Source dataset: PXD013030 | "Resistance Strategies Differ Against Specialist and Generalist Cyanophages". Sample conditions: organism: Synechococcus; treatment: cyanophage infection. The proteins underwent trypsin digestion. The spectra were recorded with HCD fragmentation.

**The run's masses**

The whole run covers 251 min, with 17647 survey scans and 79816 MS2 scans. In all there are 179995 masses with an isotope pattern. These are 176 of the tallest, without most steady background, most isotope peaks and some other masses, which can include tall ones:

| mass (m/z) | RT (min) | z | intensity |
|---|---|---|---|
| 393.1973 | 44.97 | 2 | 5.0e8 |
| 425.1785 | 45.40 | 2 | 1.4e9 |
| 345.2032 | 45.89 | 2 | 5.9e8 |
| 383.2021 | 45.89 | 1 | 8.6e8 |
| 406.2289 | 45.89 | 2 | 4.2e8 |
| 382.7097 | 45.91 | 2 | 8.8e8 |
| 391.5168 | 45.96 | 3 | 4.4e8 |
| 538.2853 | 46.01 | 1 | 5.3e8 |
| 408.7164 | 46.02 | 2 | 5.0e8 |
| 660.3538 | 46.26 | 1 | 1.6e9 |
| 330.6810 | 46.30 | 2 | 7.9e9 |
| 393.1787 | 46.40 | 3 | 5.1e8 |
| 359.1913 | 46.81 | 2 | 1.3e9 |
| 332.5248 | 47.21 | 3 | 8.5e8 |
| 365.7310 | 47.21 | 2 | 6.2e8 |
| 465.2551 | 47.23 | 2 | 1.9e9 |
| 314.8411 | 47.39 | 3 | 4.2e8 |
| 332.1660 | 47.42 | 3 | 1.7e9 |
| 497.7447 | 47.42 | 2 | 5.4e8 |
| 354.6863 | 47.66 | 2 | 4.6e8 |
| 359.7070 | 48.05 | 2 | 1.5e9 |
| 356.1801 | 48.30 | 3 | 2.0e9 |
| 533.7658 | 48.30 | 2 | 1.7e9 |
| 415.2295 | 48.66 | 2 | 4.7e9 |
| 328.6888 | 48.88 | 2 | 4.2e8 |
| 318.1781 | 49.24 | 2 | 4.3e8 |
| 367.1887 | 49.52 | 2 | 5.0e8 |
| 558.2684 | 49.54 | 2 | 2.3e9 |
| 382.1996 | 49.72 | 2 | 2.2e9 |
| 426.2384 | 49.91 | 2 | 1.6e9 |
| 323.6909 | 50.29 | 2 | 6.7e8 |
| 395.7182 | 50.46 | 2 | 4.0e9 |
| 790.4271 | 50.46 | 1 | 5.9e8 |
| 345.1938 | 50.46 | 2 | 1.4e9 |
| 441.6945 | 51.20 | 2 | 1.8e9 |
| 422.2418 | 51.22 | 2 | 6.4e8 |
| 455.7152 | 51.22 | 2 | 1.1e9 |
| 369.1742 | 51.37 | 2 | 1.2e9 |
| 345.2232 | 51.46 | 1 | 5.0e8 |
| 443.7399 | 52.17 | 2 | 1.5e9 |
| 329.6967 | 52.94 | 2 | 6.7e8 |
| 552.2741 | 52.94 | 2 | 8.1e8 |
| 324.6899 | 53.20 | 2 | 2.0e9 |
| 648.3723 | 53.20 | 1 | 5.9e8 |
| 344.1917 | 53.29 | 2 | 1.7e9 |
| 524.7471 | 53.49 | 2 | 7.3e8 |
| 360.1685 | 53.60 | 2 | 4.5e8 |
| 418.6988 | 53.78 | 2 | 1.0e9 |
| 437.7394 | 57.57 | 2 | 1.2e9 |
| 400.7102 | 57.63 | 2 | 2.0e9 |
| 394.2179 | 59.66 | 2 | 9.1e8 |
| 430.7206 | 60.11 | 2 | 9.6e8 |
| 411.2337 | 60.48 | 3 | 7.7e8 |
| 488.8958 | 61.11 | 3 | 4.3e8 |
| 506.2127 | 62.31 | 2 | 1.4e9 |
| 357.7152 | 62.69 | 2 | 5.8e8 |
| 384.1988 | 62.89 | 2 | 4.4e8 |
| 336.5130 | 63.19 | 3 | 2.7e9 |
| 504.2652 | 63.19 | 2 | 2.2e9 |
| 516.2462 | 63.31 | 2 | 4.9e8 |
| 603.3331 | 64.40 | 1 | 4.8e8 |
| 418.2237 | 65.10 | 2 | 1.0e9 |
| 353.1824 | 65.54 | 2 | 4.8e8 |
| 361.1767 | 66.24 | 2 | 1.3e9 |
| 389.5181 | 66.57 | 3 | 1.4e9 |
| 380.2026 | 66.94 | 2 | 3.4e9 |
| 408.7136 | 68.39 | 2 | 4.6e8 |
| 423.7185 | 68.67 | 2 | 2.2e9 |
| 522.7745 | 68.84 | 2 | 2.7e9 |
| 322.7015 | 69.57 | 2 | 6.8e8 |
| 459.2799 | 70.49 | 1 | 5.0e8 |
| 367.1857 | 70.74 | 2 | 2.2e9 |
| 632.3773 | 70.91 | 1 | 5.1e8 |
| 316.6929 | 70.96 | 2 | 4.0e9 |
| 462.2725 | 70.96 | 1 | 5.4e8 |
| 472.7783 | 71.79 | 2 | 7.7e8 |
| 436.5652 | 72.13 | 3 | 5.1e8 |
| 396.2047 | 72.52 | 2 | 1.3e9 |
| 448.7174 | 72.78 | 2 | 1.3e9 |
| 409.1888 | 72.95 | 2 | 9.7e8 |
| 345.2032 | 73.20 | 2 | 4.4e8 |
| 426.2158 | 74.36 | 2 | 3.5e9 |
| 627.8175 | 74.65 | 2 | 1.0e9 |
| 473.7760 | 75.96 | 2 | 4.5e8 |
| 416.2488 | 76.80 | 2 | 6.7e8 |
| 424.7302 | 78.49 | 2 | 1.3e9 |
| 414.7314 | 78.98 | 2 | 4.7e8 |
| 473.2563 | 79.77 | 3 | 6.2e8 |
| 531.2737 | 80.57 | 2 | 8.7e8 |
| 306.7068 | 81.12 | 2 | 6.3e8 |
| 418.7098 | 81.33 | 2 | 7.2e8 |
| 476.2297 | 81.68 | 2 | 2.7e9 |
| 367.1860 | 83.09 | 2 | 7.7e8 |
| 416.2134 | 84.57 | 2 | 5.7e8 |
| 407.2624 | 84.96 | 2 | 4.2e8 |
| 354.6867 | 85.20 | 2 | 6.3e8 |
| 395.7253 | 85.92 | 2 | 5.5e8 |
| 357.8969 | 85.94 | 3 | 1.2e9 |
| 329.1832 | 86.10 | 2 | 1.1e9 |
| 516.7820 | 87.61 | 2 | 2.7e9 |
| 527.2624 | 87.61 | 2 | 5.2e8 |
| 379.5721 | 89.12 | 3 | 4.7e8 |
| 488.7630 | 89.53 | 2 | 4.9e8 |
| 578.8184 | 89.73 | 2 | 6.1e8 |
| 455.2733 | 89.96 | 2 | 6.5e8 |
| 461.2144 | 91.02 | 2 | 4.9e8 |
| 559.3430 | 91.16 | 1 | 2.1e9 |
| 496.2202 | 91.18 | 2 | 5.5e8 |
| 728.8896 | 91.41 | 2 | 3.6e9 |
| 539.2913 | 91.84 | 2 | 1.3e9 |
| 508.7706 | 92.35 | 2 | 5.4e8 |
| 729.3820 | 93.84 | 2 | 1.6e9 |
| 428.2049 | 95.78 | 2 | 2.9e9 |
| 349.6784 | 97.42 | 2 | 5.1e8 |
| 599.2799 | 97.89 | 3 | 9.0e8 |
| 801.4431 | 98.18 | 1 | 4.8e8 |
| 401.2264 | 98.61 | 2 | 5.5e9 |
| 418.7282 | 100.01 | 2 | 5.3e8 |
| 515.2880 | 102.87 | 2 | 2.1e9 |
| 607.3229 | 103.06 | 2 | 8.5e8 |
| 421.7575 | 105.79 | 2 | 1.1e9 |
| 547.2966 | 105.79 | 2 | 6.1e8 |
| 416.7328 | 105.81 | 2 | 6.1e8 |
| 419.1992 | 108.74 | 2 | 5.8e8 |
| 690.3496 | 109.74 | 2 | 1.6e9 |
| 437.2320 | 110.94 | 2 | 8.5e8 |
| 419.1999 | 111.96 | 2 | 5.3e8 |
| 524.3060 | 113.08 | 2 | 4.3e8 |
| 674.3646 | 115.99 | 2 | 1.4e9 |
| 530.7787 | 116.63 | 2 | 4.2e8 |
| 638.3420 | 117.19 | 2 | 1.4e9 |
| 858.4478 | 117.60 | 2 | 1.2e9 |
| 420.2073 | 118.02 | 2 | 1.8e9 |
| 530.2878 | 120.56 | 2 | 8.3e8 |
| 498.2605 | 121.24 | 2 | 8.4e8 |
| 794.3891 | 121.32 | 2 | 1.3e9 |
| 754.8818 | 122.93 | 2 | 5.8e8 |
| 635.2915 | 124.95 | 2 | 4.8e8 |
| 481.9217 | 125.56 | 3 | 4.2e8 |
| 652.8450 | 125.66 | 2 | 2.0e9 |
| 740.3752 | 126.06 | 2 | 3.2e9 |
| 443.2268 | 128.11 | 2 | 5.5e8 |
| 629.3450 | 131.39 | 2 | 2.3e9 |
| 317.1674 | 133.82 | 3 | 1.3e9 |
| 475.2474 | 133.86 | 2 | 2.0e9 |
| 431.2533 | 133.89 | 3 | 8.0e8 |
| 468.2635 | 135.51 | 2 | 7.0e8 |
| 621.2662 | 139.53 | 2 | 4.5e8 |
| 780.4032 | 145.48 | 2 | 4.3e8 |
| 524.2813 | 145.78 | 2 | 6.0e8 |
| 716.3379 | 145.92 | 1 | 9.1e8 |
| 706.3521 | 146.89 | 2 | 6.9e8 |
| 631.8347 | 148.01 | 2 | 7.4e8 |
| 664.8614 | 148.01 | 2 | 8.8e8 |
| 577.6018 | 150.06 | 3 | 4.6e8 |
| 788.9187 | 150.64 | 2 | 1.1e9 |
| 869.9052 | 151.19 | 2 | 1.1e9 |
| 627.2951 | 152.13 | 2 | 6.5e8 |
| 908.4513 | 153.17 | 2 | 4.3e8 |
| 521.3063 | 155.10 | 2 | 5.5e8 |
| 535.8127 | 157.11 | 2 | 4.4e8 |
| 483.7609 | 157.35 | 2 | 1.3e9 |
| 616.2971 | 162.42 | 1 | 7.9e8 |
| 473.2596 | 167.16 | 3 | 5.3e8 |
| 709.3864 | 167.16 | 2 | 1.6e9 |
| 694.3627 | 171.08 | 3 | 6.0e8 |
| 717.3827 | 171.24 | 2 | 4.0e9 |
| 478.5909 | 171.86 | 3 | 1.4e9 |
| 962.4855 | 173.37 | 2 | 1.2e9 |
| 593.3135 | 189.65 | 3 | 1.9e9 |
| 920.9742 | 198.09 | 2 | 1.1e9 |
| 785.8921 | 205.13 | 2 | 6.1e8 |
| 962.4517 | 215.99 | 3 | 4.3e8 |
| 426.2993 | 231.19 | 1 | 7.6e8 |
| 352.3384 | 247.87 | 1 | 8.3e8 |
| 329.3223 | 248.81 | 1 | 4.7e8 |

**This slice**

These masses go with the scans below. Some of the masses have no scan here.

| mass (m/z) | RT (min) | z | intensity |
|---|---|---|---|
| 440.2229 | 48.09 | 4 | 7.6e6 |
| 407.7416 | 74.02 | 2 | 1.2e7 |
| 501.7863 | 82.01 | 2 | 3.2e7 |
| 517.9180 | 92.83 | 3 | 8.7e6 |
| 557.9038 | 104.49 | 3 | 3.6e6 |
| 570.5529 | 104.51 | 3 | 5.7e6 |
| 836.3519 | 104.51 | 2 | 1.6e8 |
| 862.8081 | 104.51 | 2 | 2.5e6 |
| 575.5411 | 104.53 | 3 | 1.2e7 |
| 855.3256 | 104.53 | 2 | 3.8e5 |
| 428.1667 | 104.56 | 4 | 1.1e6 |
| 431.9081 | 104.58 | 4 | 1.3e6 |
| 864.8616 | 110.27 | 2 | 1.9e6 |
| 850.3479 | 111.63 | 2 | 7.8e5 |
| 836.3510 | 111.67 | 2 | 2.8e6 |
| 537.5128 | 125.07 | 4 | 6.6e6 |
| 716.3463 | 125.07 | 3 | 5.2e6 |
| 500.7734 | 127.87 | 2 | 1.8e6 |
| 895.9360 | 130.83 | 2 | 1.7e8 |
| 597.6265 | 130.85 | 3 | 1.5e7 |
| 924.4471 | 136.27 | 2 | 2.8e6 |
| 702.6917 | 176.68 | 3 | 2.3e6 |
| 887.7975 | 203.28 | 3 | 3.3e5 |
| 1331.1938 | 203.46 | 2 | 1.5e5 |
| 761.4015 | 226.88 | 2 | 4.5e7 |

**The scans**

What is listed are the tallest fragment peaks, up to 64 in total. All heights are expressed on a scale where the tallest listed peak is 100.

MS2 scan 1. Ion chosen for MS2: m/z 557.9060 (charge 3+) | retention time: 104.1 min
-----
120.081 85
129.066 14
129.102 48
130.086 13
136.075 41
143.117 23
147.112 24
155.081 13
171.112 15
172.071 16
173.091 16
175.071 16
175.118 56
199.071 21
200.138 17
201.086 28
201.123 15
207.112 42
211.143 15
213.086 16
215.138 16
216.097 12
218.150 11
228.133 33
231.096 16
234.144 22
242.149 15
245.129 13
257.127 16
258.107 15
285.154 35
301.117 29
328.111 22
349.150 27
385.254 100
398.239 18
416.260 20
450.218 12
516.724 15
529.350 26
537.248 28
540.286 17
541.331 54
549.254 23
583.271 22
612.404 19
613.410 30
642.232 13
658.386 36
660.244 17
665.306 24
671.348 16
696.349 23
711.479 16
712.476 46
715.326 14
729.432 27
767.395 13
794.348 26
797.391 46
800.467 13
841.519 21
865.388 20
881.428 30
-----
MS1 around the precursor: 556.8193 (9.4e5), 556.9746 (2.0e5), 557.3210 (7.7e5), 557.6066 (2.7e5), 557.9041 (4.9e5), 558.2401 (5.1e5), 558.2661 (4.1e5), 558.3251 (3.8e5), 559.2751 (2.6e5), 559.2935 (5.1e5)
What each peak is:
147.112 → y1 +K
234.144 → y2 +S
450.218 → y4 +SE
537.248 → y5 +S
665.306 → y6 +Q
794.348 → y7 +E
865.388 → y8 +A
660.244 → b7
129.102 → y1-H2O
130.086 → y1-NH3
173.091 → y3-H2O++
642.232 → b7-H2O
175.071 → a2
120.081 → Imm-F
Sequence: DSGAEAEFAEQSSESK (confidence 99%)

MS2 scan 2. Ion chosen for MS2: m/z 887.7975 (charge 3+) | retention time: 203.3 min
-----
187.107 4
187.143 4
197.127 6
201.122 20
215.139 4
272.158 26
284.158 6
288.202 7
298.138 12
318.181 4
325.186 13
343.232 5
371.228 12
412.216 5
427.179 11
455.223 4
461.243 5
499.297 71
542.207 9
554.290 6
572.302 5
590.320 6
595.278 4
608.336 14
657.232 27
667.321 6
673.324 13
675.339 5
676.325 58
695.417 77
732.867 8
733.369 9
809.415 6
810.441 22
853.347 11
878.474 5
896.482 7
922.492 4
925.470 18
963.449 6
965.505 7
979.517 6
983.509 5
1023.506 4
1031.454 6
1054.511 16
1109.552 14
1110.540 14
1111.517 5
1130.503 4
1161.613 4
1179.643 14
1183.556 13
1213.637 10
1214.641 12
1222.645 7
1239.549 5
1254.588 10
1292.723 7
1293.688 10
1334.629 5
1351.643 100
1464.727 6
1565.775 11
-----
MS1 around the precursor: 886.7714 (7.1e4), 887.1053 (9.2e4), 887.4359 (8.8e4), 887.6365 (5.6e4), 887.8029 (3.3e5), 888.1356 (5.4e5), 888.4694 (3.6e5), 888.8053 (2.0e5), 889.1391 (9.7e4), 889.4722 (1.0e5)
What each peak is:
288.202 → y2 +LR
499.297 → y4 +PN
695.417 → y6 +PV
810.441 → y7 +D
925.470 → y8 +D
1054.511 → y9 +E
1183.556 → y10 +E
1254.588 → y11 +A
1351.643 → y12 +P
676.325 → y12++
1464.727 → y13 +L
732.867 → y13++
1565.775 → y14 +T
201.122 → b2 +SI
272.158 → b3 +A
371.228 → b4 +V
572.302 → b6 +SN
896.482 → b9 +PVQ
983.509 → b10 +S
667.321 → y12-H2O++
554.290 → b6-H2O
878.474 → b9-H2O
965.505 → b10-H2O
1179.643 → b12-H2O
1292.723 → b13-H2O
1293.688 → b13-NH3
343.232 → a4
187.107 → VS internal
187.143 → LT-CO internal
197.127 → PV internal
215.139 → LT internal
298.138 → PAE internal
325.186 → PVQ internal
412.216 → PVQS internal
427.179 → PAEE internal
542.207 → PAEED internal
657.232 → PAEEDD internal
733.369 → y13++ M+1
Sequence: SIAVSNPVQSLTLPAEEDDPVPNLR (confidence 99%)

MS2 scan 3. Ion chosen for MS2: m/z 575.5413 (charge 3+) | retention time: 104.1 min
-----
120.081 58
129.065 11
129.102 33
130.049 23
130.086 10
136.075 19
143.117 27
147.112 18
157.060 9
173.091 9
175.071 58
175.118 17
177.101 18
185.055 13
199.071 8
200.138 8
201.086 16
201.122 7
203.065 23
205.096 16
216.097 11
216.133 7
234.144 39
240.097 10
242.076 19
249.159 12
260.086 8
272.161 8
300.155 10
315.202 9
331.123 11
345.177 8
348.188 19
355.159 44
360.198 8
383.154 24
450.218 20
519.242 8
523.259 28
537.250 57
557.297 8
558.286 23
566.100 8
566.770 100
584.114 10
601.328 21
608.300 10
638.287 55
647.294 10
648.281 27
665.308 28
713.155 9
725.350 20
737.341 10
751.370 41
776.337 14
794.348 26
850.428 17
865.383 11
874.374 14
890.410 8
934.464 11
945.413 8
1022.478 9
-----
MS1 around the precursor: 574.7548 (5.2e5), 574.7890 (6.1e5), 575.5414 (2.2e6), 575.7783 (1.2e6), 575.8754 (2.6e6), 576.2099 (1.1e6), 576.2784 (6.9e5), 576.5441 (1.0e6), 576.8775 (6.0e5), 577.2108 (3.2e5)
Compared with scan 1, the neutral mass is about 52.91 Da heavier. The peaks in common include scan 1's y1, y2, y4, y5, y6, y7 and y8. Shifted by that mass: that scan's b7 to 713.155.
What each peak is:
147.112 → y1 +K
234.144 → y2 +S
450.218 → y4 +SE
537.250 → y5 +S
665.308 → y6 +Q
794.348 → y7 +E
865.383 → y8 +A
203.065 → b2 +DS
260.086 → b3 +G
331.123 → b4 +A
584.114 → b6 +E[Cation:Fe]A
713.155 → b7 +E
129.102 → y1-H2O
130.086 → y1-NH3
216.133 → y2-H2O
345.177 → y3-H2O
173.091 → y3-H2O++
519.242 → y5-H2O
647.294 → y6-H2O
648.281 → y6-NH3
776.337 → y7-H2O
185.055 → b2-H2O
242.076 → b3-H2O
566.100 → b6-H2O
175.071 → a2
129.065 → GA internal
201.086 → AE internal
216.097 → QS internal
120.081 → Imm-F
Sequence: DSGAEAEFAEQSSESK with an iron(III) ion in place of three protons (+52.911 Da); the site is not settled (confidence 90%)

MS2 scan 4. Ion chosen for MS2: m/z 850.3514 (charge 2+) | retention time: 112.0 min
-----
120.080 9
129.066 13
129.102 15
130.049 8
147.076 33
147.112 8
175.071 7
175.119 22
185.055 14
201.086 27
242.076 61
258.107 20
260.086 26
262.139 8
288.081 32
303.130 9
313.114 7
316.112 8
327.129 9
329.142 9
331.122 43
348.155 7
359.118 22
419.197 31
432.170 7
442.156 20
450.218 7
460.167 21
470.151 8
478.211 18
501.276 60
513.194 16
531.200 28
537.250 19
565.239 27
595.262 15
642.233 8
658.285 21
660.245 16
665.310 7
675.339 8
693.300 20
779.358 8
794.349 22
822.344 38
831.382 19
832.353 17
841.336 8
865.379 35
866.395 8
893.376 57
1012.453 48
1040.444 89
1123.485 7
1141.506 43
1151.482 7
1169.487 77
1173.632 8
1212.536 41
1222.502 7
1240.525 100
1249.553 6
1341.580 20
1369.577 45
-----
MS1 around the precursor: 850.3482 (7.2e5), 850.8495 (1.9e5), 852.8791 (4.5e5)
Against scan 1, the neutral mass is about 27.99 Da heavier. Shared peaks include that scan's b7 and y1. Moved by the same mass: scan 1's y2 to 262.139, y4 to 478.211, y5 to 565.239, y6 to 693.300, y7 to 822.344.
What each peak is:
147.112 → y1 +K
262.139 → y2 +S[Formyl]
478.211 → y4 +SE
565.239 → y5 +S
693.300 → y6 +Q
822.344 → y7 +E
893.376 → y8 +A
1040.444 → y9 +F
1169.487 → y10 +E
1240.525 → y11 +A
1369.577 → y12 +E
260.086 → b3 +DSG
331.122 → b4 +A
460.167 → b5 +E
531.200 → b6 +A
660.245 → b7 +E
129.102 → y1-H2O
1151.482 → y10-H2O
185.055 → b2-H2O
242.076 → b3-H2O
313.114 → b4-H2O
442.156 → b5-H2O
513.194 → b6-H2O
642.233 → b7-H2O
175.071 → a2
303.130 → a4
432.170 → a5
841.336 → precursor-H2O++
129.066 → GA internal
201.086 → AE internal
258.107 → EQ internal
329.142 → AEQ internal
348.155 → AEF internal
120.080 → Imm-F
Sequence: DSGAEAEFAEQSSES[Formyl]K (confidence 85%); or anything else (confidence 15%)

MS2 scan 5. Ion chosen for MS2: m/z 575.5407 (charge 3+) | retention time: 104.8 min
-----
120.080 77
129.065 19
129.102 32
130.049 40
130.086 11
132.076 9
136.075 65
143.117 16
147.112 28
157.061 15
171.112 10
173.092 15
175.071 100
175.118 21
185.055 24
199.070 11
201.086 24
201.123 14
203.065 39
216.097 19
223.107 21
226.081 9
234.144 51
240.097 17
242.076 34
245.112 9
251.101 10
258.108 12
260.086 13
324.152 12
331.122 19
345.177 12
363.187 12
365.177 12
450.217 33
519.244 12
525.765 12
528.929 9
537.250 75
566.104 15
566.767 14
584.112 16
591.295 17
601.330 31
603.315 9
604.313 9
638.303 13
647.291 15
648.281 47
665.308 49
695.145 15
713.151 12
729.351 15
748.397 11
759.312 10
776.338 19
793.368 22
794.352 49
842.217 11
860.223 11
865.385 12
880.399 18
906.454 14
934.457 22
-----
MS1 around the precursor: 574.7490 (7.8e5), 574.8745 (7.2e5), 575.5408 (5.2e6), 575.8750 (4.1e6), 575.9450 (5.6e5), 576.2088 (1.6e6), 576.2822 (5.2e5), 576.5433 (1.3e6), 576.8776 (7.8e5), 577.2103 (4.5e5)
The same precursor as scan 3. Recurring here: scan 3's b7, y1, y2, y4, y5, y6, y7 and y8.
What each peak is:
147.112 → y1 +K
234.144 → y2 +S
363.187 → y3 +E
450.217 → y4 +S
537.250 → y5 +S
665.308 → y6 +Q
794.352 → y7 +E
865.385 → y8 +A
203.065 → b2 +DS
260.086 → b3 +G
331.122 → b4 +A
584.112 → b6 +E[Cation:Fe]A
713.151 → b7 +E
860.223 → b8 +F
129.102 → y1-H2O
130.086 → y1-NH3
345.177 → y3-H2O
173.092 → y3-H2O++
519.244 → y5-H2O
647.291 → y6-H2O
648.281 → y6-NH3
324.152 → y6-H2O++
776.338 → y7-H2O
185.055 → b2-H2O
242.076 → b3-H2O
566.104 → b6-H2O
695.145 → b7-H2O
842.217 → b8-H2O
175.071 → a2
129.065 → GA internal
201.086 → AE internal
216.097 → QS internal
240.097 → EQ-H2O internal
258.108 → EQ internal
120.080 → Imm-F
Sequence: DSGAEAEFAEQSSESK plus an iron(III) ion in place of three protons (+52.911 Da), site not determined (confidence 90%)

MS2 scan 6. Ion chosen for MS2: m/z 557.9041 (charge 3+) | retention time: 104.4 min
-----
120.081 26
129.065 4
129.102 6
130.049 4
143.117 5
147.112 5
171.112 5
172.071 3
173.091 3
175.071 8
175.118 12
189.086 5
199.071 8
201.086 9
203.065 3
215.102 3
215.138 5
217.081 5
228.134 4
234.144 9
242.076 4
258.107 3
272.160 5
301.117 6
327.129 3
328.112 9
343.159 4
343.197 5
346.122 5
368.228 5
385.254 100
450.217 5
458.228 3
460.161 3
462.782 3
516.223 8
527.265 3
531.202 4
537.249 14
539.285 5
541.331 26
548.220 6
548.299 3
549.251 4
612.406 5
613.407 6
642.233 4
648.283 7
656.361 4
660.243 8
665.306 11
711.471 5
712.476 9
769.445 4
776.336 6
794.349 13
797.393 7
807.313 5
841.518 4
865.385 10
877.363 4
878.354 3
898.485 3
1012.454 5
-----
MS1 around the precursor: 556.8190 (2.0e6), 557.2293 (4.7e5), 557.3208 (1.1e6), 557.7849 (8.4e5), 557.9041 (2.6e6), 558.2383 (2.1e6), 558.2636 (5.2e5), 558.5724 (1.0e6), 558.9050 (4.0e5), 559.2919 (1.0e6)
Same precursor as scan 1 and at about the same time. Shared peaks include that scan's b7, y1, y2, y4, y5, y6, y7 and y8.
What each peak is:
147.112 → y1 +K
234.144 → y2 +S
450.217 → y4 +SE
537.249 → y5 +S
665.306 → y6 +Q
794.349 → y7 +E
865.385 → y8 +A
1012.454 → y9 +F
203.065 → b2 +DS
460.161 → b5 +GAE
531.202 → b6 +A
660.243 → b7 +E
807.313 → b8 +F
878.354 → b9 +A
129.102 → y1-H2O
173.091 → y3-H2O++
648.283 → y6-NH3
776.336 → y7-H2O
242.076 → b3-H2O
642.233 → b7-H2O
175.071 → a2
258.107 → GAE internal
120.081 → Imm-F
Sequence: DSGAEAEFAEQSSESK (confidence 99%)
Apparently also in the isolation window: DTEIDPPLSK (2+), giving b2 217.081, b3 346.122, y5 541.331, y6 656.361, y7 769.445, y8 898.485

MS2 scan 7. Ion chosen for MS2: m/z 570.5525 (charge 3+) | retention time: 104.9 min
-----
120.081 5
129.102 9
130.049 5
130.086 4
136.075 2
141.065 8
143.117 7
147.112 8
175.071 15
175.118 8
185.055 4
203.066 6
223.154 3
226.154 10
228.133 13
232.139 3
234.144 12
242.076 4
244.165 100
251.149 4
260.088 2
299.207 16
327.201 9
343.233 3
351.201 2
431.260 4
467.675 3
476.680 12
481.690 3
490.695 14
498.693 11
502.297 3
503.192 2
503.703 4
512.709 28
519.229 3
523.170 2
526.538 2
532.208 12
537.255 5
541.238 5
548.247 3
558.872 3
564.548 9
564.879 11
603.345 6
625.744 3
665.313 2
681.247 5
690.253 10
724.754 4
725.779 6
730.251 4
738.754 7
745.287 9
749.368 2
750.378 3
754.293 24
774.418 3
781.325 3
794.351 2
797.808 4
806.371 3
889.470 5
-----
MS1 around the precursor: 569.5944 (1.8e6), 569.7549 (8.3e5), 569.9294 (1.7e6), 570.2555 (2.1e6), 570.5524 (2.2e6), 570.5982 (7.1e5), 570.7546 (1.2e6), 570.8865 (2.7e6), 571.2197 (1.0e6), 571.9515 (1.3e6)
Compared with scan 1, this peptide measures about 37.94 Da heavier. Shared peaks include scan 1's y1, y2, y6 and y7.
What each peak is:
147.112 → y1 +K
234.144 → y2 +S
665.313 → y6
794.351 → y7 +E
625.744 → y11++
725.779 → y13++ +AE
754.293 → y14++ +G
797.808 → y15++ +S
532.208 → y15+++
203.066 → b2 +DS
260.088 → b3 +G
129.102 → y1-H2O
130.086 → y1-NH3
745.287 → y14-H2O++
185.055 → b2-H2O
242.076 → b3-H2O
175.071 → a2
564.548 → precursor-H2O+++
564.879 → precursor-NH3+++
120.081 → Imm-F
Sequence: DSGAEAEFAEQSSESK with a calcium ion in place of two protons (+37.947 Da) (unlocalised) (confidence 90%)

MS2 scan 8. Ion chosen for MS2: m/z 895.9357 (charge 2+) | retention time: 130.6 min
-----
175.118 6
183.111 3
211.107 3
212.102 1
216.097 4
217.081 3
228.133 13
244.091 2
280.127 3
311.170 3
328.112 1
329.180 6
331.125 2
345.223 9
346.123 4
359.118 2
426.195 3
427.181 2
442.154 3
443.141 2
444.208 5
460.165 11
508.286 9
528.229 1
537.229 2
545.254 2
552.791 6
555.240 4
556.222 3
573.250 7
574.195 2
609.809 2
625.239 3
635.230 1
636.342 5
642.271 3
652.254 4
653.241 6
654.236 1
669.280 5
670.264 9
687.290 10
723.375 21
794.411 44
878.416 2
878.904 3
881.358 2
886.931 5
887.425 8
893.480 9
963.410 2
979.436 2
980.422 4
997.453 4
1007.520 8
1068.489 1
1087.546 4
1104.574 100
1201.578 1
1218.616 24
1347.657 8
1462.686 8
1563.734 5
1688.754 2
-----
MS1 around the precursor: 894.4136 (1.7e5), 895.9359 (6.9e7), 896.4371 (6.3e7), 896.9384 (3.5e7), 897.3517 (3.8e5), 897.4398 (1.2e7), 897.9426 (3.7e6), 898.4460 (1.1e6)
What each peak is:
175.118 → y1 +R
345.223 → y3 +GI
508.286 → y4 +Y
636.342 → y5 +Q
723.375 → y6 +S
794.411 → y7 +A
893.480 → y8 +V
1007.520 → y9 +N
1104.574 → y10 +P
552.791 → y10++
1218.616 → y11 +N
609.809 → y11++
1347.657 → y12 +E
1462.686 → y13 +D
1563.734 → y14 +T
228.133 → b2 +LN
329.180 → b3 +T
444.208 → b4 +D
573.250 → b5 +E
687.290 → b6 +N
997.453 → b9 +PNV
1068.489 → b10 +A
1087.546 → y10-NH3
1201.578 → y11-NH3
211.107 → b2-NH3
311.170 → b3-H2O
426.195 → b4-H2O
427.181 → b4-NH3
555.240 → b5-H2O
556.222 → b5-NH3
669.280 → b6-H2O
670.264 → b6-NH3
881.358 → b8-NH3
979.436 → b9-H2O
980.422 → b9-NH3
545.254 → a5
886.931 → precursor-H2O++
887.425 → precursor-NH3++
212.102 → NP internal
216.097 → NT internal
217.081 → TD internal
244.091 → EN internal
328.112 → TDE-H2O internal
331.125 → NTD internal
346.123 → TDE internal
359.118 → DEN internal
460.165 → NTDE internal
Sequence: LNTDENPNVASQYGIR (confidence 99%)

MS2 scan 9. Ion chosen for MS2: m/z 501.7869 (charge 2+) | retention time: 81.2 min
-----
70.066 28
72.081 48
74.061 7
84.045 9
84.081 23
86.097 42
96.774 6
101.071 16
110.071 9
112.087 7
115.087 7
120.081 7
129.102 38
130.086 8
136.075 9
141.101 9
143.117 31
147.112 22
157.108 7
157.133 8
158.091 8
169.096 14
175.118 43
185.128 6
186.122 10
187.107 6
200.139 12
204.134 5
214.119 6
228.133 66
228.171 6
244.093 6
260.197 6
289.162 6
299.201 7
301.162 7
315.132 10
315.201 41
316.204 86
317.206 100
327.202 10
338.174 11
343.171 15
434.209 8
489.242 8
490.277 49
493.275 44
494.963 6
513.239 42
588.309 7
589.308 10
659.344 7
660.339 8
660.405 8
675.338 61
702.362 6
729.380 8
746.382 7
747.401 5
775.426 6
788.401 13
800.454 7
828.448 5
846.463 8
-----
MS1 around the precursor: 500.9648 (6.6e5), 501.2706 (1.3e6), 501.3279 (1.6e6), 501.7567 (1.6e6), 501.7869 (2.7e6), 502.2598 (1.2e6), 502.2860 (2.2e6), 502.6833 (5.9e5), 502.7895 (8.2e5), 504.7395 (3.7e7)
What each peak is:
175.118 → y1 +R
660.405 → y6
775.426 → y7 +D
846.463 → y8 +A
343.171 → b3 +RAD
729.380 → b7
828.448 → b8 +V
157.108 → y1-H2O
158.091 → y1-NH3
800.454 → a8
493.275 → precursor-NH3++
72.081 → Imm-V
86.097 → Imm-L/I
112.087 → Imm-R-NH3
Sequence: RADVSLSVR (confidence 99%)

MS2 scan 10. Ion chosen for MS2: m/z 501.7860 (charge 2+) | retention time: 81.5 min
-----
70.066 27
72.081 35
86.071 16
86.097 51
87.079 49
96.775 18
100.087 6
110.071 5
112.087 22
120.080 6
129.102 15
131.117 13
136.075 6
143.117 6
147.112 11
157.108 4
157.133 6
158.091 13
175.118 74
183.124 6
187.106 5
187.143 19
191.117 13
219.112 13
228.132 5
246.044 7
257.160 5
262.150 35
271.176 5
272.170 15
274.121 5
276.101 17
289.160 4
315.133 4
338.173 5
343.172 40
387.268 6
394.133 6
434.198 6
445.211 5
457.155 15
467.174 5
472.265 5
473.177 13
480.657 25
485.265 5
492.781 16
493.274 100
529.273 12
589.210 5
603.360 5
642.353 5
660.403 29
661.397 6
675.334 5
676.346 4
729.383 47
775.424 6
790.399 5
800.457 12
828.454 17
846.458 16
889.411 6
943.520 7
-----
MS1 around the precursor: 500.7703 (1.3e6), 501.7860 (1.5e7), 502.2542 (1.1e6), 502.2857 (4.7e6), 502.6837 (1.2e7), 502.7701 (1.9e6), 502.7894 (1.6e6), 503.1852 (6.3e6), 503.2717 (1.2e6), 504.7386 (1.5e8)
Same precursor as scan 9 and at about the same time. Recurring here: that scan's b3, b7, b8, y1, y6, y7 and y8.
What each peak is:
175.118 → y1 +R
660.403 → y6
775.424 → y7 +D
846.458 → y8 +A
343.172 → b3 +RAD
529.273 → b5 +VS
642.353 → b6 +L
729.383 → b7 +S
828.454 → b8 +V
157.108 → y1-H2O
158.091 → y1-NH3
257.160 → y2-NH3
272.170 → y5-H2O++
800.457 → a8
492.781 → precursor-H2O++
493.274 → precursor-NH3++
187.106 → VS internal
72.081 → Imm-V
86.097 → Imm-L/I
112.087 → Imm-R-NH3
Sequence: RADVSLSVR (confidence 99%)

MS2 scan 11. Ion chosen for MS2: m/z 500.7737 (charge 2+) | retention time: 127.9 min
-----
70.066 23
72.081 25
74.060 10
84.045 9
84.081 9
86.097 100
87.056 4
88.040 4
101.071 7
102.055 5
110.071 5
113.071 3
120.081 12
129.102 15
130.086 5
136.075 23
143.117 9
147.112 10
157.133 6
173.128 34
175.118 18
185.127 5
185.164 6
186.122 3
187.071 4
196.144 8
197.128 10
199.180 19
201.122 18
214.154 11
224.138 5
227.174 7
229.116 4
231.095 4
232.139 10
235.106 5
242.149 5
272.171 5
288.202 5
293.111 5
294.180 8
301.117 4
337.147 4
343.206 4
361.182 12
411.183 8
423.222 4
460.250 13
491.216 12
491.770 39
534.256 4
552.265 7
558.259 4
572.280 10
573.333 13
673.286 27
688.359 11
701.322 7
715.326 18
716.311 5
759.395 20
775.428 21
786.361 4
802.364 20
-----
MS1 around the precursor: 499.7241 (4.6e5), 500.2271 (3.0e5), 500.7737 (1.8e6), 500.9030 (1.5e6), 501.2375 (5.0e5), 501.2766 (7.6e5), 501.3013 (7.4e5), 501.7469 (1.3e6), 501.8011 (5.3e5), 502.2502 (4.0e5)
What each peak is:
175.118 → y1 +R
232.139 → y2 +G
361.182 → y3 +E
460.250 → y4 +V
573.333 → y5 +L
688.359 → y6 +D
759.395 → y7 +A
242.149 → b2 +QL
224.138 → b2-H2O
411.183 → b4-NH3
101.071 → a1
214.154 → a2
491.770 → precursor-H2O++
72.081 → Imm-V
84.045 → Imm-E-H2O
86.097 → Imm-L/I
88.040 → Imm-D
102.055 → Imm-E
Sequence: QLADLVEGR (confidence 99%)
Apparently also in the isolation window: TREGNDLYEEFK (3+), giving y1 147.112, y2 294.180, y3 423.222, y4 552.265, b5 558.259, b6 673.286, y5 715.326

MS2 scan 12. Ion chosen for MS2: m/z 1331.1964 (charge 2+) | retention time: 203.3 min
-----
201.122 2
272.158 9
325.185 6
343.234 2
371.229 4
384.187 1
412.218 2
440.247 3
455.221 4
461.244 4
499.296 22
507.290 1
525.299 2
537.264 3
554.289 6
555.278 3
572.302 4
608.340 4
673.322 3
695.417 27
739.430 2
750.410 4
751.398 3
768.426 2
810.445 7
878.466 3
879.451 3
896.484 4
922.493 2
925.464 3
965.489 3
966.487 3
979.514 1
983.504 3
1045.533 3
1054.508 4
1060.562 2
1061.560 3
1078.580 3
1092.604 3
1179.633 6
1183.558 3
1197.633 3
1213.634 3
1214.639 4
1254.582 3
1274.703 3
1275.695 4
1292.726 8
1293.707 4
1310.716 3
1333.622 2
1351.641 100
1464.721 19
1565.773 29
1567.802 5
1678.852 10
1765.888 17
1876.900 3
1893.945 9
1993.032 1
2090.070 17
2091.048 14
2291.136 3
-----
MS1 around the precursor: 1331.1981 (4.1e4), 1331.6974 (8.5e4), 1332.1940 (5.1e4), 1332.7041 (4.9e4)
The same neutral mass as scan 2, in a different charge state and at about the same time. Recurring here: scan 2's y7, y8, y9, y10, y11, y12, y13 and y14.
What each peak is:
499.296 → y4
695.417 → y6 +PV
810.445 → y7 +D
925.464 → y8 +D
1054.508 → y9 +E
1183.558 → y10 +E
1254.582 → y11 +A
1351.641 → y12 +P
1464.721 → y13 +L
1565.773 → y14 +T
1678.852 → y15 +L
1765.888 → y16 +S
1893.945 → y17 +Q
1993.032 → y18 +V
2090.070 → y19 +P
1045.533 → y19++
2291.136 → y21 +SN
201.122 → b2 +SI
272.158 → b3 +A
371.229 → b4 +V
572.302 → b6 +SN
768.426 → b8 +PV
896.484 → b9 +Q
983.504 → b10 +S
1197.633 → b12 +LT
1310.716 → b13 +L
1333.622 → y12-H2O
1876.900 → y17-NH3
440.247 → b5-H2O
554.289 → b6-H2O
555.278 → b6-NH3
750.410 → b8-H2O
751.398 → b8-NH3
878.466 → b9-H2O
879.451 → b9-NH3
965.489 → b10-H2O
966.487 → b10-NH3
1078.580 → b11-H2O
1179.633 → b12-H2O
1292.726 → b13-H2O
1293.707 → b13-NH3
343.234 → a4
325.185 → PVQ internal
412.218 → PVQS internal
525.299 → PVQSL internal
Sequence: SIAVSNPVQSLTLPAEEDDPVPNLR (confidence 90%)

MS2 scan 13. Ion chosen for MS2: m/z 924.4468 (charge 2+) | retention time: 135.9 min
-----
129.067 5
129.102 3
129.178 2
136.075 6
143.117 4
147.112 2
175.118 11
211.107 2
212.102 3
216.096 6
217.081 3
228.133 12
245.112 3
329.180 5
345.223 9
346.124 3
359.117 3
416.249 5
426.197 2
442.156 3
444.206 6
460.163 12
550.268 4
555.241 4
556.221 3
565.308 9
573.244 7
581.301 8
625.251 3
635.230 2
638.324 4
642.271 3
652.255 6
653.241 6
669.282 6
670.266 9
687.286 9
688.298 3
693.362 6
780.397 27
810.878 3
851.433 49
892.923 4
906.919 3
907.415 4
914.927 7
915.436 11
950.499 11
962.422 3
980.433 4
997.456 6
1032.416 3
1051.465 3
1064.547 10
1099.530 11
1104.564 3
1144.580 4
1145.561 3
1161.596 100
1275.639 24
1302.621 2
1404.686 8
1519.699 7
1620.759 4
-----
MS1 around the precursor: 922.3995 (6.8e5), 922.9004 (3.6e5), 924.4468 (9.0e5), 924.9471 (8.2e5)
What each peak is: -
Sequence: unassigned

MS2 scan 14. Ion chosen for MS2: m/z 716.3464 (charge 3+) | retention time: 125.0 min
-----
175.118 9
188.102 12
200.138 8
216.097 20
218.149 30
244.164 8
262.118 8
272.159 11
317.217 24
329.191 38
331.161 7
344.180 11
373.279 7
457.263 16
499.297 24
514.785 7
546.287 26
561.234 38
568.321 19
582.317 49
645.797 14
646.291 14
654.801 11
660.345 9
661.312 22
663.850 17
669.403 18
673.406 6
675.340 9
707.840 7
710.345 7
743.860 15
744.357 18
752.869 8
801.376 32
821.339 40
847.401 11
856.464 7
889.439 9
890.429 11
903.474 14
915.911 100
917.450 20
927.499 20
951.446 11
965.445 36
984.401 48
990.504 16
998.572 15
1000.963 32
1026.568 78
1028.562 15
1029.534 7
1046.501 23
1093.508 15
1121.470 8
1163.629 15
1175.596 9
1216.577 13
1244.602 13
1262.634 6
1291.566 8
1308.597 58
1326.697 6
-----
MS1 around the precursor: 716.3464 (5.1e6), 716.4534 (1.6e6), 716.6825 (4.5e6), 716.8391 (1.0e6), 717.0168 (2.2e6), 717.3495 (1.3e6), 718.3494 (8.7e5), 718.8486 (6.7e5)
What each peak is:
218.149 → y2 +AK
317.217 → y3 +V
546.287 → y6 +GGD
661.312 → y7 +N[Deamidated]
331.161 → y7++
821.339 → y8 +C[Carbamidomethyl]
984.401 → y9 +Y
1121.470 → y10 +H
561.234 → y10++
1291.566 → y12 +AV
646.291 → y12++
262.118 → b3 +GGF
660.345 → b6 +IER
856.464 → b8 +PV
927.499 → b9 +A
1026.568 → b10 +V
1163.629 → b11 +H
582.317 → b11++
1326.697 → b12 +Y
663.850 → b12++
743.860 → b13++ +C[Carbamidomethyl]
801.376 → b14++ +N[Deamidated]
915.911 → b17++ +GGD
965.445 → b18++ +V
1000.963 → b19++ +A
200.138 → y2-H2O
998.572 → a10
710.345 → precursor-H2O+++
744.357 → b13++ M+1
Sequence: GGFIERPVAVHYC[Carbamidomethyl]N[Deamidated]GGDVAK (confidence 99%)

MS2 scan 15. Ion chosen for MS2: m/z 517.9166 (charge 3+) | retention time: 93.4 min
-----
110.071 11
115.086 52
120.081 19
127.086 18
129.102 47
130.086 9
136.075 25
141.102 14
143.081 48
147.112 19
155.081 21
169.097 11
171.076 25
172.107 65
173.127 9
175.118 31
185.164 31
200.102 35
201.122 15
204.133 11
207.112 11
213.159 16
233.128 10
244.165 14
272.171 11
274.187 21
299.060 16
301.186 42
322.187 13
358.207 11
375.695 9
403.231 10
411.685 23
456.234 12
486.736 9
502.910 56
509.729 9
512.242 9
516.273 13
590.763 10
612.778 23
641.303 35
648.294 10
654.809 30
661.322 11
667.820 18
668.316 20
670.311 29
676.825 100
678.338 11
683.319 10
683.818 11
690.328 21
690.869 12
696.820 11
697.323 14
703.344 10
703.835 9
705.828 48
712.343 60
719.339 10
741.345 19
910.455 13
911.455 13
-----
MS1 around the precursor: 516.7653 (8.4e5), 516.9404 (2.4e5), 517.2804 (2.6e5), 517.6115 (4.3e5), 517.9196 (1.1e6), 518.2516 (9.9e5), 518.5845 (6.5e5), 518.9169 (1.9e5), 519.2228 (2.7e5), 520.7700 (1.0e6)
What each peak is: -
Sequence: no confident match

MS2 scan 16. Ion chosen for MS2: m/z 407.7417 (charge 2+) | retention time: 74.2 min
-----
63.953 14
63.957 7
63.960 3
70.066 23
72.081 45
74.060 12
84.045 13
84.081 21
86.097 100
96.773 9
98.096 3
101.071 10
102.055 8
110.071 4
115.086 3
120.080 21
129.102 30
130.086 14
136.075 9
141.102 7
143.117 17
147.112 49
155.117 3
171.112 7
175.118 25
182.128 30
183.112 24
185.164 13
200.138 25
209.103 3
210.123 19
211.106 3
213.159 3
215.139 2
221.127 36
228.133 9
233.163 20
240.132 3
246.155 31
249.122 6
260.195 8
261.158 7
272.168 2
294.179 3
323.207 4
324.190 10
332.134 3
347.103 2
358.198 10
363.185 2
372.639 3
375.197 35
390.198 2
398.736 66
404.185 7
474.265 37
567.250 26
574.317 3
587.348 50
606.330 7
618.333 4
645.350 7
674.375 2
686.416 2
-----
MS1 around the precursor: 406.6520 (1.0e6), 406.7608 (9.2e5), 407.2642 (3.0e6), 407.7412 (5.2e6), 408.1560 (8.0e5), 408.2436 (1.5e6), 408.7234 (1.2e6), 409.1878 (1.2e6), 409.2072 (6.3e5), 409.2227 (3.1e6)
What each peak is:
175.118 → y1 +R
246.155 → y2 +A
375.197 → y3 +E
474.265 → y4 +V
587.348 → y5 +L
294.179 → y5++
686.416 → y6 +V
228.133 → b2 +QV
210.123 → b2-H2O
211.106 → b2-NH3
323.207 → b3-H2O
324.190 → b3-NH3
101.071 → a1
200.138 → a2
398.736 → precursor-H2O++
185.164 → VL-CO internal
213.159 → VL internal
72.081 → Imm-V
84.045 → Imm-E-H2O
86.097 → Imm-L/I
102.055 → Imm-E
Sequence: QVLVEAR (confidence 99%)

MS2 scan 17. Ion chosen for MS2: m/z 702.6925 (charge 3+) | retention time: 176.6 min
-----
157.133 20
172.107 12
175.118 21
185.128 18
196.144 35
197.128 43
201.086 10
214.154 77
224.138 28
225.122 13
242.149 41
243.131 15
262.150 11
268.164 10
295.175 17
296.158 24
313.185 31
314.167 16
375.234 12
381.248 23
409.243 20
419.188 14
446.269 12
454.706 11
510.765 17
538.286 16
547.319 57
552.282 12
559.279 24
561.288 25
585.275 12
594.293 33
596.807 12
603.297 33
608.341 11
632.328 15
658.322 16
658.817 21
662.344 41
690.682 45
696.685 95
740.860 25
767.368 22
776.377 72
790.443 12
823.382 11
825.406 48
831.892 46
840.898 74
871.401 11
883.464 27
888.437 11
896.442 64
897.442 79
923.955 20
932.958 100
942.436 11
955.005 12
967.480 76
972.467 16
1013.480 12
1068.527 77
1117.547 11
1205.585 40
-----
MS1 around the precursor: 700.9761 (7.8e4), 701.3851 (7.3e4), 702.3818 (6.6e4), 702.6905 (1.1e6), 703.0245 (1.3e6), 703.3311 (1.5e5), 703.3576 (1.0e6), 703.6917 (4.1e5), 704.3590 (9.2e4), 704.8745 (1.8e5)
What each peak is:
175.118 → y1 +R
262.150 → y2 +S
375.234 → y3 +I
446.269 → y4 +A
547.319 → y5 +T
662.344 → y6 +D
825.406 → y7 +Y
896.442 → y8 +A
967.480 → y9 +A
1068.527 → y10 +T
1205.585 → y11 +H
603.297 → y11++
740.860 → y13++ +FQ
776.377 → y14++ +A
840.898 → y15++ +E
897.442 → y16++ +L
932.958 → y17++ +A
242.149 → b2 +QL
313.185 → b3 +A
594.293 → y11-H2O++
658.322 → y12-H2O++
658.817 → y12-NH3++
767.368 → y14-H2O++
831.892 → y15-H2O++
888.437 → y16-H2O++
923.955 → y17-H2O++
224.138 → b2-H2O
225.122 → b2-NH3
295.175 → b3-H2O
296.158 → b3-NH3
409.243 → b4-NH3
538.286 → b5-NH3
608.341 → b6-H2O
883.464 → b8-H2O
510.765 → b9-H2O++
561.288 → b10-H2O++
596.807 → b11-H2O++
632.328 → b12-H2O++
214.154 → a2
696.685 → precursor-H2O+++
157.133 → LA-CO internal
185.128 → LA internal
201.086 → EA internal
243.131 → LE internal
314.167 → ALE internal
Sequence: QLALEAFQHTAAYDTAISR (confidence 99%)

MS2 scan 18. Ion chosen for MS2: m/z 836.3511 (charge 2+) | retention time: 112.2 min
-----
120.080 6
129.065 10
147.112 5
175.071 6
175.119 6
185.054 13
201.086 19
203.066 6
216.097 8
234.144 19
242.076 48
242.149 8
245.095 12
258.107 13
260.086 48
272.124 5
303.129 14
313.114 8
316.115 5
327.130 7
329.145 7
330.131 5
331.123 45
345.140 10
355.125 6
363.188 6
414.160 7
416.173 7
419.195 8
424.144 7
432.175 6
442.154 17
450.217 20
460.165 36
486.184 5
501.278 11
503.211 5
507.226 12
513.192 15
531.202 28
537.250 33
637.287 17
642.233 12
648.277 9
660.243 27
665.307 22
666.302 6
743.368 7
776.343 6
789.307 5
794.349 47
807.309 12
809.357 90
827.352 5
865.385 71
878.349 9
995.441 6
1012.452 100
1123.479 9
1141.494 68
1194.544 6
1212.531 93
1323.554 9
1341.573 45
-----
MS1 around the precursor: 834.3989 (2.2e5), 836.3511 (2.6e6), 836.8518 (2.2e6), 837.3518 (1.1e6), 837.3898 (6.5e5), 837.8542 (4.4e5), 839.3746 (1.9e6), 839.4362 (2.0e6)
The same neutral mass as scan 6, at another charge, but 8 min later. The peaks in common include scan 6's y1, y2, y4, y5, y6, y7, y8 and y9.
What each peak is:
147.112 → y1 +K
234.144 → y2 +S
363.188 → y3 +E
450.217 → y4 +S
537.250 → y5 +S
665.307 → y6 +Q
794.349 → y7 +E
865.385 → y8 +A
1012.452 → y9 +F
1141.494 → y10 +E
1212.531 → y11 +A
1341.573 → y12 +E
203.066 → b2 +DS
260.086 → b3 +G
331.123 → b4 +A
460.165 → b5 +E
531.202 → b6 +A
660.243 → b7 +E
807.309 → b8 +F
878.349 → b9 +A
648.277 → y6-NH3
776.343 → y7-H2O
1123.479 → y10-H2O
1323.554 → y12-H2O
185.054 → b2-H2O
242.076 → b3-H2O
313.114 → b4-H2O
442.154 → b5-H2O
513.192 → b6-H2O
642.233 → b7-H2O
789.307 → b8-H2O
175.071 → a2
303.129 → a4
129.065 → GA internal
201.086 → AE internal
216.097 → QS internal
258.107 → EQ internal
272.124 → AEA internal
327.130 → EQS-H2O internal
329.145 → AEQ internal
330.131 → EAE internal
345.140 → EQS internal
416.173 → AEQS internal
120.080 → Imm-F
Sequence: DSGAEAEFAEQSSESK (confidence 99%)

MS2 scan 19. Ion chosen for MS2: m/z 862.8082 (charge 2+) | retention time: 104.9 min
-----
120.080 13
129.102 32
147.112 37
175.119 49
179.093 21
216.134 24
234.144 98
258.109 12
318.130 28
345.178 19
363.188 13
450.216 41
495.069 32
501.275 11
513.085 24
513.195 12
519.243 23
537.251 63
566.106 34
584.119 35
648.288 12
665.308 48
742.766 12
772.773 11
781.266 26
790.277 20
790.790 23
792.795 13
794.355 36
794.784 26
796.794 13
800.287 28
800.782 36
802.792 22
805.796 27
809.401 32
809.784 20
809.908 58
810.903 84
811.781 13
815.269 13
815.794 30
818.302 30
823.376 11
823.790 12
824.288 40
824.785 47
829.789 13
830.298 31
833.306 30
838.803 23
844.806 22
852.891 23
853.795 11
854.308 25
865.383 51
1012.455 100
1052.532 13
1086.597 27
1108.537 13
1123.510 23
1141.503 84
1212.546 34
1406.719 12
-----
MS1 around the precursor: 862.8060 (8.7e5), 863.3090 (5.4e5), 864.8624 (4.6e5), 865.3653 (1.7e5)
The same neutral mass as scan 3, in a different charge state. Recurring here: that scan's b6, y1, y2, y4, y5, y6, y7 and y8.
What each peak is:
147.112 → y1 +K
234.144 → y2 +S
363.188 → y3 +E
450.216 → y4 +S
537.251 → y5 +S
665.308 → y6 +Q
794.355 → y7 +E
865.383 → y8 +A
1012.455 → y9 +F
1141.503 → y10 +E
1212.546 → y11 +A
513.085 → b5
584.119 → b6 +A
129.102 → y1-H2O
216.134 → y2-H2O
345.178 → y3-H2O
519.243 → y5-H2O
648.288 → y6-NH3
1123.510 → y10-H2O
796.794 → y15-NH3++
495.069 → b5-H2O
566.106 → b6-H2O
853.795 → precursor-H2O++
854.308 → precursor-NH3++
258.109 → EQ internal
120.080 → Imm-F
Sequence: DSGAEAEFAEQSSESK with an iron(III) ion in place of three protons (+52.911 Da) (unlocalised) (confidence 90%)

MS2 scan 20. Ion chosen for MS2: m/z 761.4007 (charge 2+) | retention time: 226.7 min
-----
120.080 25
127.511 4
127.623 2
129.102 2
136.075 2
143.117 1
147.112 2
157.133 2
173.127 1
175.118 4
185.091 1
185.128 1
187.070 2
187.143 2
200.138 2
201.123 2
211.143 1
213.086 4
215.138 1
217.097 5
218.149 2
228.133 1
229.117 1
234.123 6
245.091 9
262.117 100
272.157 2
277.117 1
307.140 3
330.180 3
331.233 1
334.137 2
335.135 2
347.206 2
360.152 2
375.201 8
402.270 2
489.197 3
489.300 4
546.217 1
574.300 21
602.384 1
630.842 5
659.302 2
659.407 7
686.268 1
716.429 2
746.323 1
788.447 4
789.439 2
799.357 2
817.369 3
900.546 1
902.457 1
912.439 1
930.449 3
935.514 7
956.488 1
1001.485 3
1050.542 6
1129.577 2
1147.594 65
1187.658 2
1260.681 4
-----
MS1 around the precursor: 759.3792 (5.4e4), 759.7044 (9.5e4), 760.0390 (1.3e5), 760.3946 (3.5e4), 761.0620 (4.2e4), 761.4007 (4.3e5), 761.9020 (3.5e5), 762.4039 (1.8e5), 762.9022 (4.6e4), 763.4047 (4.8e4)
What each peak is:
147.112 → y1 +K
218.149 → y2 +A
331.233 → y3 +L
402.270 → y4 +A
489.300 → y5 +S
602.384 → y6 +L
659.407 → y7 +G
788.447 → y8 +E
935.514 → y9 +F
1050.542 → y10 +D
1147.594 → y11 +P
574.300 → y11++
1260.681 → y12 +I
630.842 → y12++
262.117 → b2 +FN
375.201 → b3 +I
129.102 → y1-H2O
200.138 → y2-H2O
201.123 → y2-NH3
1129.577 → y11-H2O
245.091 → b2-NH3
234.123 → a2
347.206 → a3
157.133 → AL-CO internal
185.091 → PD-CO internal
185.128 → AL internal
187.070 → EG internal
211.143 → IP internal
213.086 → PD internal
228.133 → NI internal
272.157 → LSA internal
277.117 → FE internal
334.137 → FEG internal
360.152 → PDF internal
489.197 → PDFE internal
546.217 → PDFEG internal
659.302 → PDFEGL internal
120.080 → Imm-F
Sequence: FNIPDFEGLSALAK (confidence 99%)

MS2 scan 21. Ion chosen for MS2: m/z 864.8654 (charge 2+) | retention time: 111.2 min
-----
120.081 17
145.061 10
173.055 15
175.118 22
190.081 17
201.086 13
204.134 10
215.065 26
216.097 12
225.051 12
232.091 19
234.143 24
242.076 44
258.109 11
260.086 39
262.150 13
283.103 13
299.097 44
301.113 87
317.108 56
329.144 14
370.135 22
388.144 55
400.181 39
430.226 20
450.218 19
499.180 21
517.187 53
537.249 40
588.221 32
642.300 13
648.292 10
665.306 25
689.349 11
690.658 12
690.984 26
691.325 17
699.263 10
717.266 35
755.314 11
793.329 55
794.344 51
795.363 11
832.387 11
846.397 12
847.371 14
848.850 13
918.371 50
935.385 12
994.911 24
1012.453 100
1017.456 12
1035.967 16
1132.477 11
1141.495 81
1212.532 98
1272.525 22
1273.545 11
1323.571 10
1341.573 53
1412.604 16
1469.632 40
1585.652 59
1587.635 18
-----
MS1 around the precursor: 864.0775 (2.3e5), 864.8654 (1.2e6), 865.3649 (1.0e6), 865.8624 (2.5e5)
Relative to scan 1, this peptide measures about 57.02 Da heavier. The peaks in common include that scan's y2, y4, y5, y6 and y7. Moved by the same mass: that scan's b7 to 717.266.
What each peak is:
234.143 → y2 +SK
450.218 → y4 +SE
537.249 → y5 +S
665.306 → y6 +Q
794.344 → y7 +E
1012.453 → y9 +FA
1141.495 → y10 +E
1212.532 → y11 +A
1341.573 → y12 +E
1412.604 → y13 +A
1469.632 → y14 +G
173.055 → b1 +[Carbamidomethyl]-D
260.086 → b2 +S
317.108 → b3 +G
388.144 → b4 +A
517.187 → b5 +E
588.221 → b6 +A
717.266 → b7 +E
847.371 → y8-H2O
1323.571 → y12-H2O
242.076 → b2-H2O
299.097 → b3-H2O
370.135 → b4-H2O
499.180 → b5-H2O
145.061 → a1
232.091 → a2
201.086 → AE internal
216.097 → QS internal
258.109 → EQ internal
329.144 → AEQ internal
120.081 → Imm-F
Sequence: [Carbamidomethyl]-DSGAEAEFAEQSSESK (confidence 80%); or D[Carbamidomethyl]SGAEAEFAEQSSESK (confidence 5%)

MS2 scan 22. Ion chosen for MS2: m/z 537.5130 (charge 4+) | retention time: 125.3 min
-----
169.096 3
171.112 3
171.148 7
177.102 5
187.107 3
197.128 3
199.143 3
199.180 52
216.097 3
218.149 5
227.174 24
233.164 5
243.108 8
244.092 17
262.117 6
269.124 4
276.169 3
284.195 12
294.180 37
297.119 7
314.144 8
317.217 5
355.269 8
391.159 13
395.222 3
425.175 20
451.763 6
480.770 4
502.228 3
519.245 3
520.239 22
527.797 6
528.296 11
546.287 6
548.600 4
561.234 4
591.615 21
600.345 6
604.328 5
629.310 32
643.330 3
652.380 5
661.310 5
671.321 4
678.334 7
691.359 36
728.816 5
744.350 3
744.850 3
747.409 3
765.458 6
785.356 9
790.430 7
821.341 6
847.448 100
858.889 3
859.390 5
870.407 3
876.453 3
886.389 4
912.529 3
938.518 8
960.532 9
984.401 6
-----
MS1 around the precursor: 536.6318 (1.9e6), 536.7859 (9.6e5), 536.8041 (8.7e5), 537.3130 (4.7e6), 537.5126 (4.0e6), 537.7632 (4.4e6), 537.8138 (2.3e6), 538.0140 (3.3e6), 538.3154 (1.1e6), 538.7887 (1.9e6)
The same neutral mass as scan 14, at another charge and at about the same time. The peaks in common include scan 14's b3, y2, y3, y6, y7, y8, y9 and y10++.
What each peak is:
218.149 → y2 +AK
317.217 → y3 +V
546.287 → y6 +GGD
661.310 → y7 +N[Deamidated]
821.341 → y8 +C[Carbamidomethyl]
984.401 → y9 +Y
561.234 → y10++ +H
744.350 → y14++
548.600 → y15+++ +R
591.615 → y16+++ +E
629.310 → y17+++ +I
678.334 → y18+++ +F
262.117 → b3 +GGF
744.850 → y14++ M+1
Sequence: GGFIERPVAVHYC[Carbamidomethyl]N[Deamidated]GGDVAK (confidence 99%)

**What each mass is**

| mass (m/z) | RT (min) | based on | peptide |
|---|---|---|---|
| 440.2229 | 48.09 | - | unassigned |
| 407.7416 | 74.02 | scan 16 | QVLVEAR |
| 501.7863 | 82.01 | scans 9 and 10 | RADVSLSVR |
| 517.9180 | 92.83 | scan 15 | unassigned |
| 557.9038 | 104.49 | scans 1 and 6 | DSGAEAEFAEQSSESK |
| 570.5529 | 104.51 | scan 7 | DSGAEAEFAEQSSESK with a calcium ion in place of two protons (+37.947 Da) (unlocalised) |
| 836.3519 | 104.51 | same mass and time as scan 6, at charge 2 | DSGAEAEFAEQSSESK |
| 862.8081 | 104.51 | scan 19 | DSGAEAEFAEQSSESK with an iron(III) ion in place of three protons (+52.911 Da); the site is not settled |
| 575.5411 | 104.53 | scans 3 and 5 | DSGAEAEFAEQSSESK + an iron(III) ion in place of three protons (+52.911 Da) (site open) |
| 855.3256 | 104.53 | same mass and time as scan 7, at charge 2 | DSGAEAEFAEQSSESK, carrying a calcium ion in place of two protons (+37.947 Da) at an undetermined site |
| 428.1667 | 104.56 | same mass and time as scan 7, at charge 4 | DSGAEAEFAEQSSESK with a calcium ion in place of two protons (+37.947 Da); the site is not settled |
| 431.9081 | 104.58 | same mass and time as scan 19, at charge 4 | DSGAEAEFAEQSSESK with an iron(III) ion in place of three protons (+52.911 Da) (unlocalised) |
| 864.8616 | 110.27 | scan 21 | [Carbamidomethyl]-DSGAEAEFAEQSSESK (site uncertain) |
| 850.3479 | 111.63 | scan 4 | DSGAEAEFAEQSSES[Formyl]K |
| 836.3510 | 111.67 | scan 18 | DSGAEAEFAEQSSESK |
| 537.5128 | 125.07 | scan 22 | GGFIERPVAVHYC[Carbamidomethyl]N[Deamidated]GGDVAK |
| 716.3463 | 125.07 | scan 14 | GGFIERPVAVHYC[Carbamidomethyl]N[Deamidated]GGDVAK |
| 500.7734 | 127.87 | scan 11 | QLADLVEGR |
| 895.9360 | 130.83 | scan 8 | LNTDENPNVASQYGIR |
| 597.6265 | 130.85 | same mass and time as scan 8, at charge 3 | LNTDENPNVASQYGIR |
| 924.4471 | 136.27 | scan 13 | unassigned |
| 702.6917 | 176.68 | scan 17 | QLALEAFQHTAAYDTAISR |
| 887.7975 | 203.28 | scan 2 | SIAVSNPVQSLTLPAEEDDPVPNLR |
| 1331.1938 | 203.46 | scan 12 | SIAVSNPVQSLTLPAEEDDPVPNLR |
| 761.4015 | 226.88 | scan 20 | FNIPDFEGLSALAK |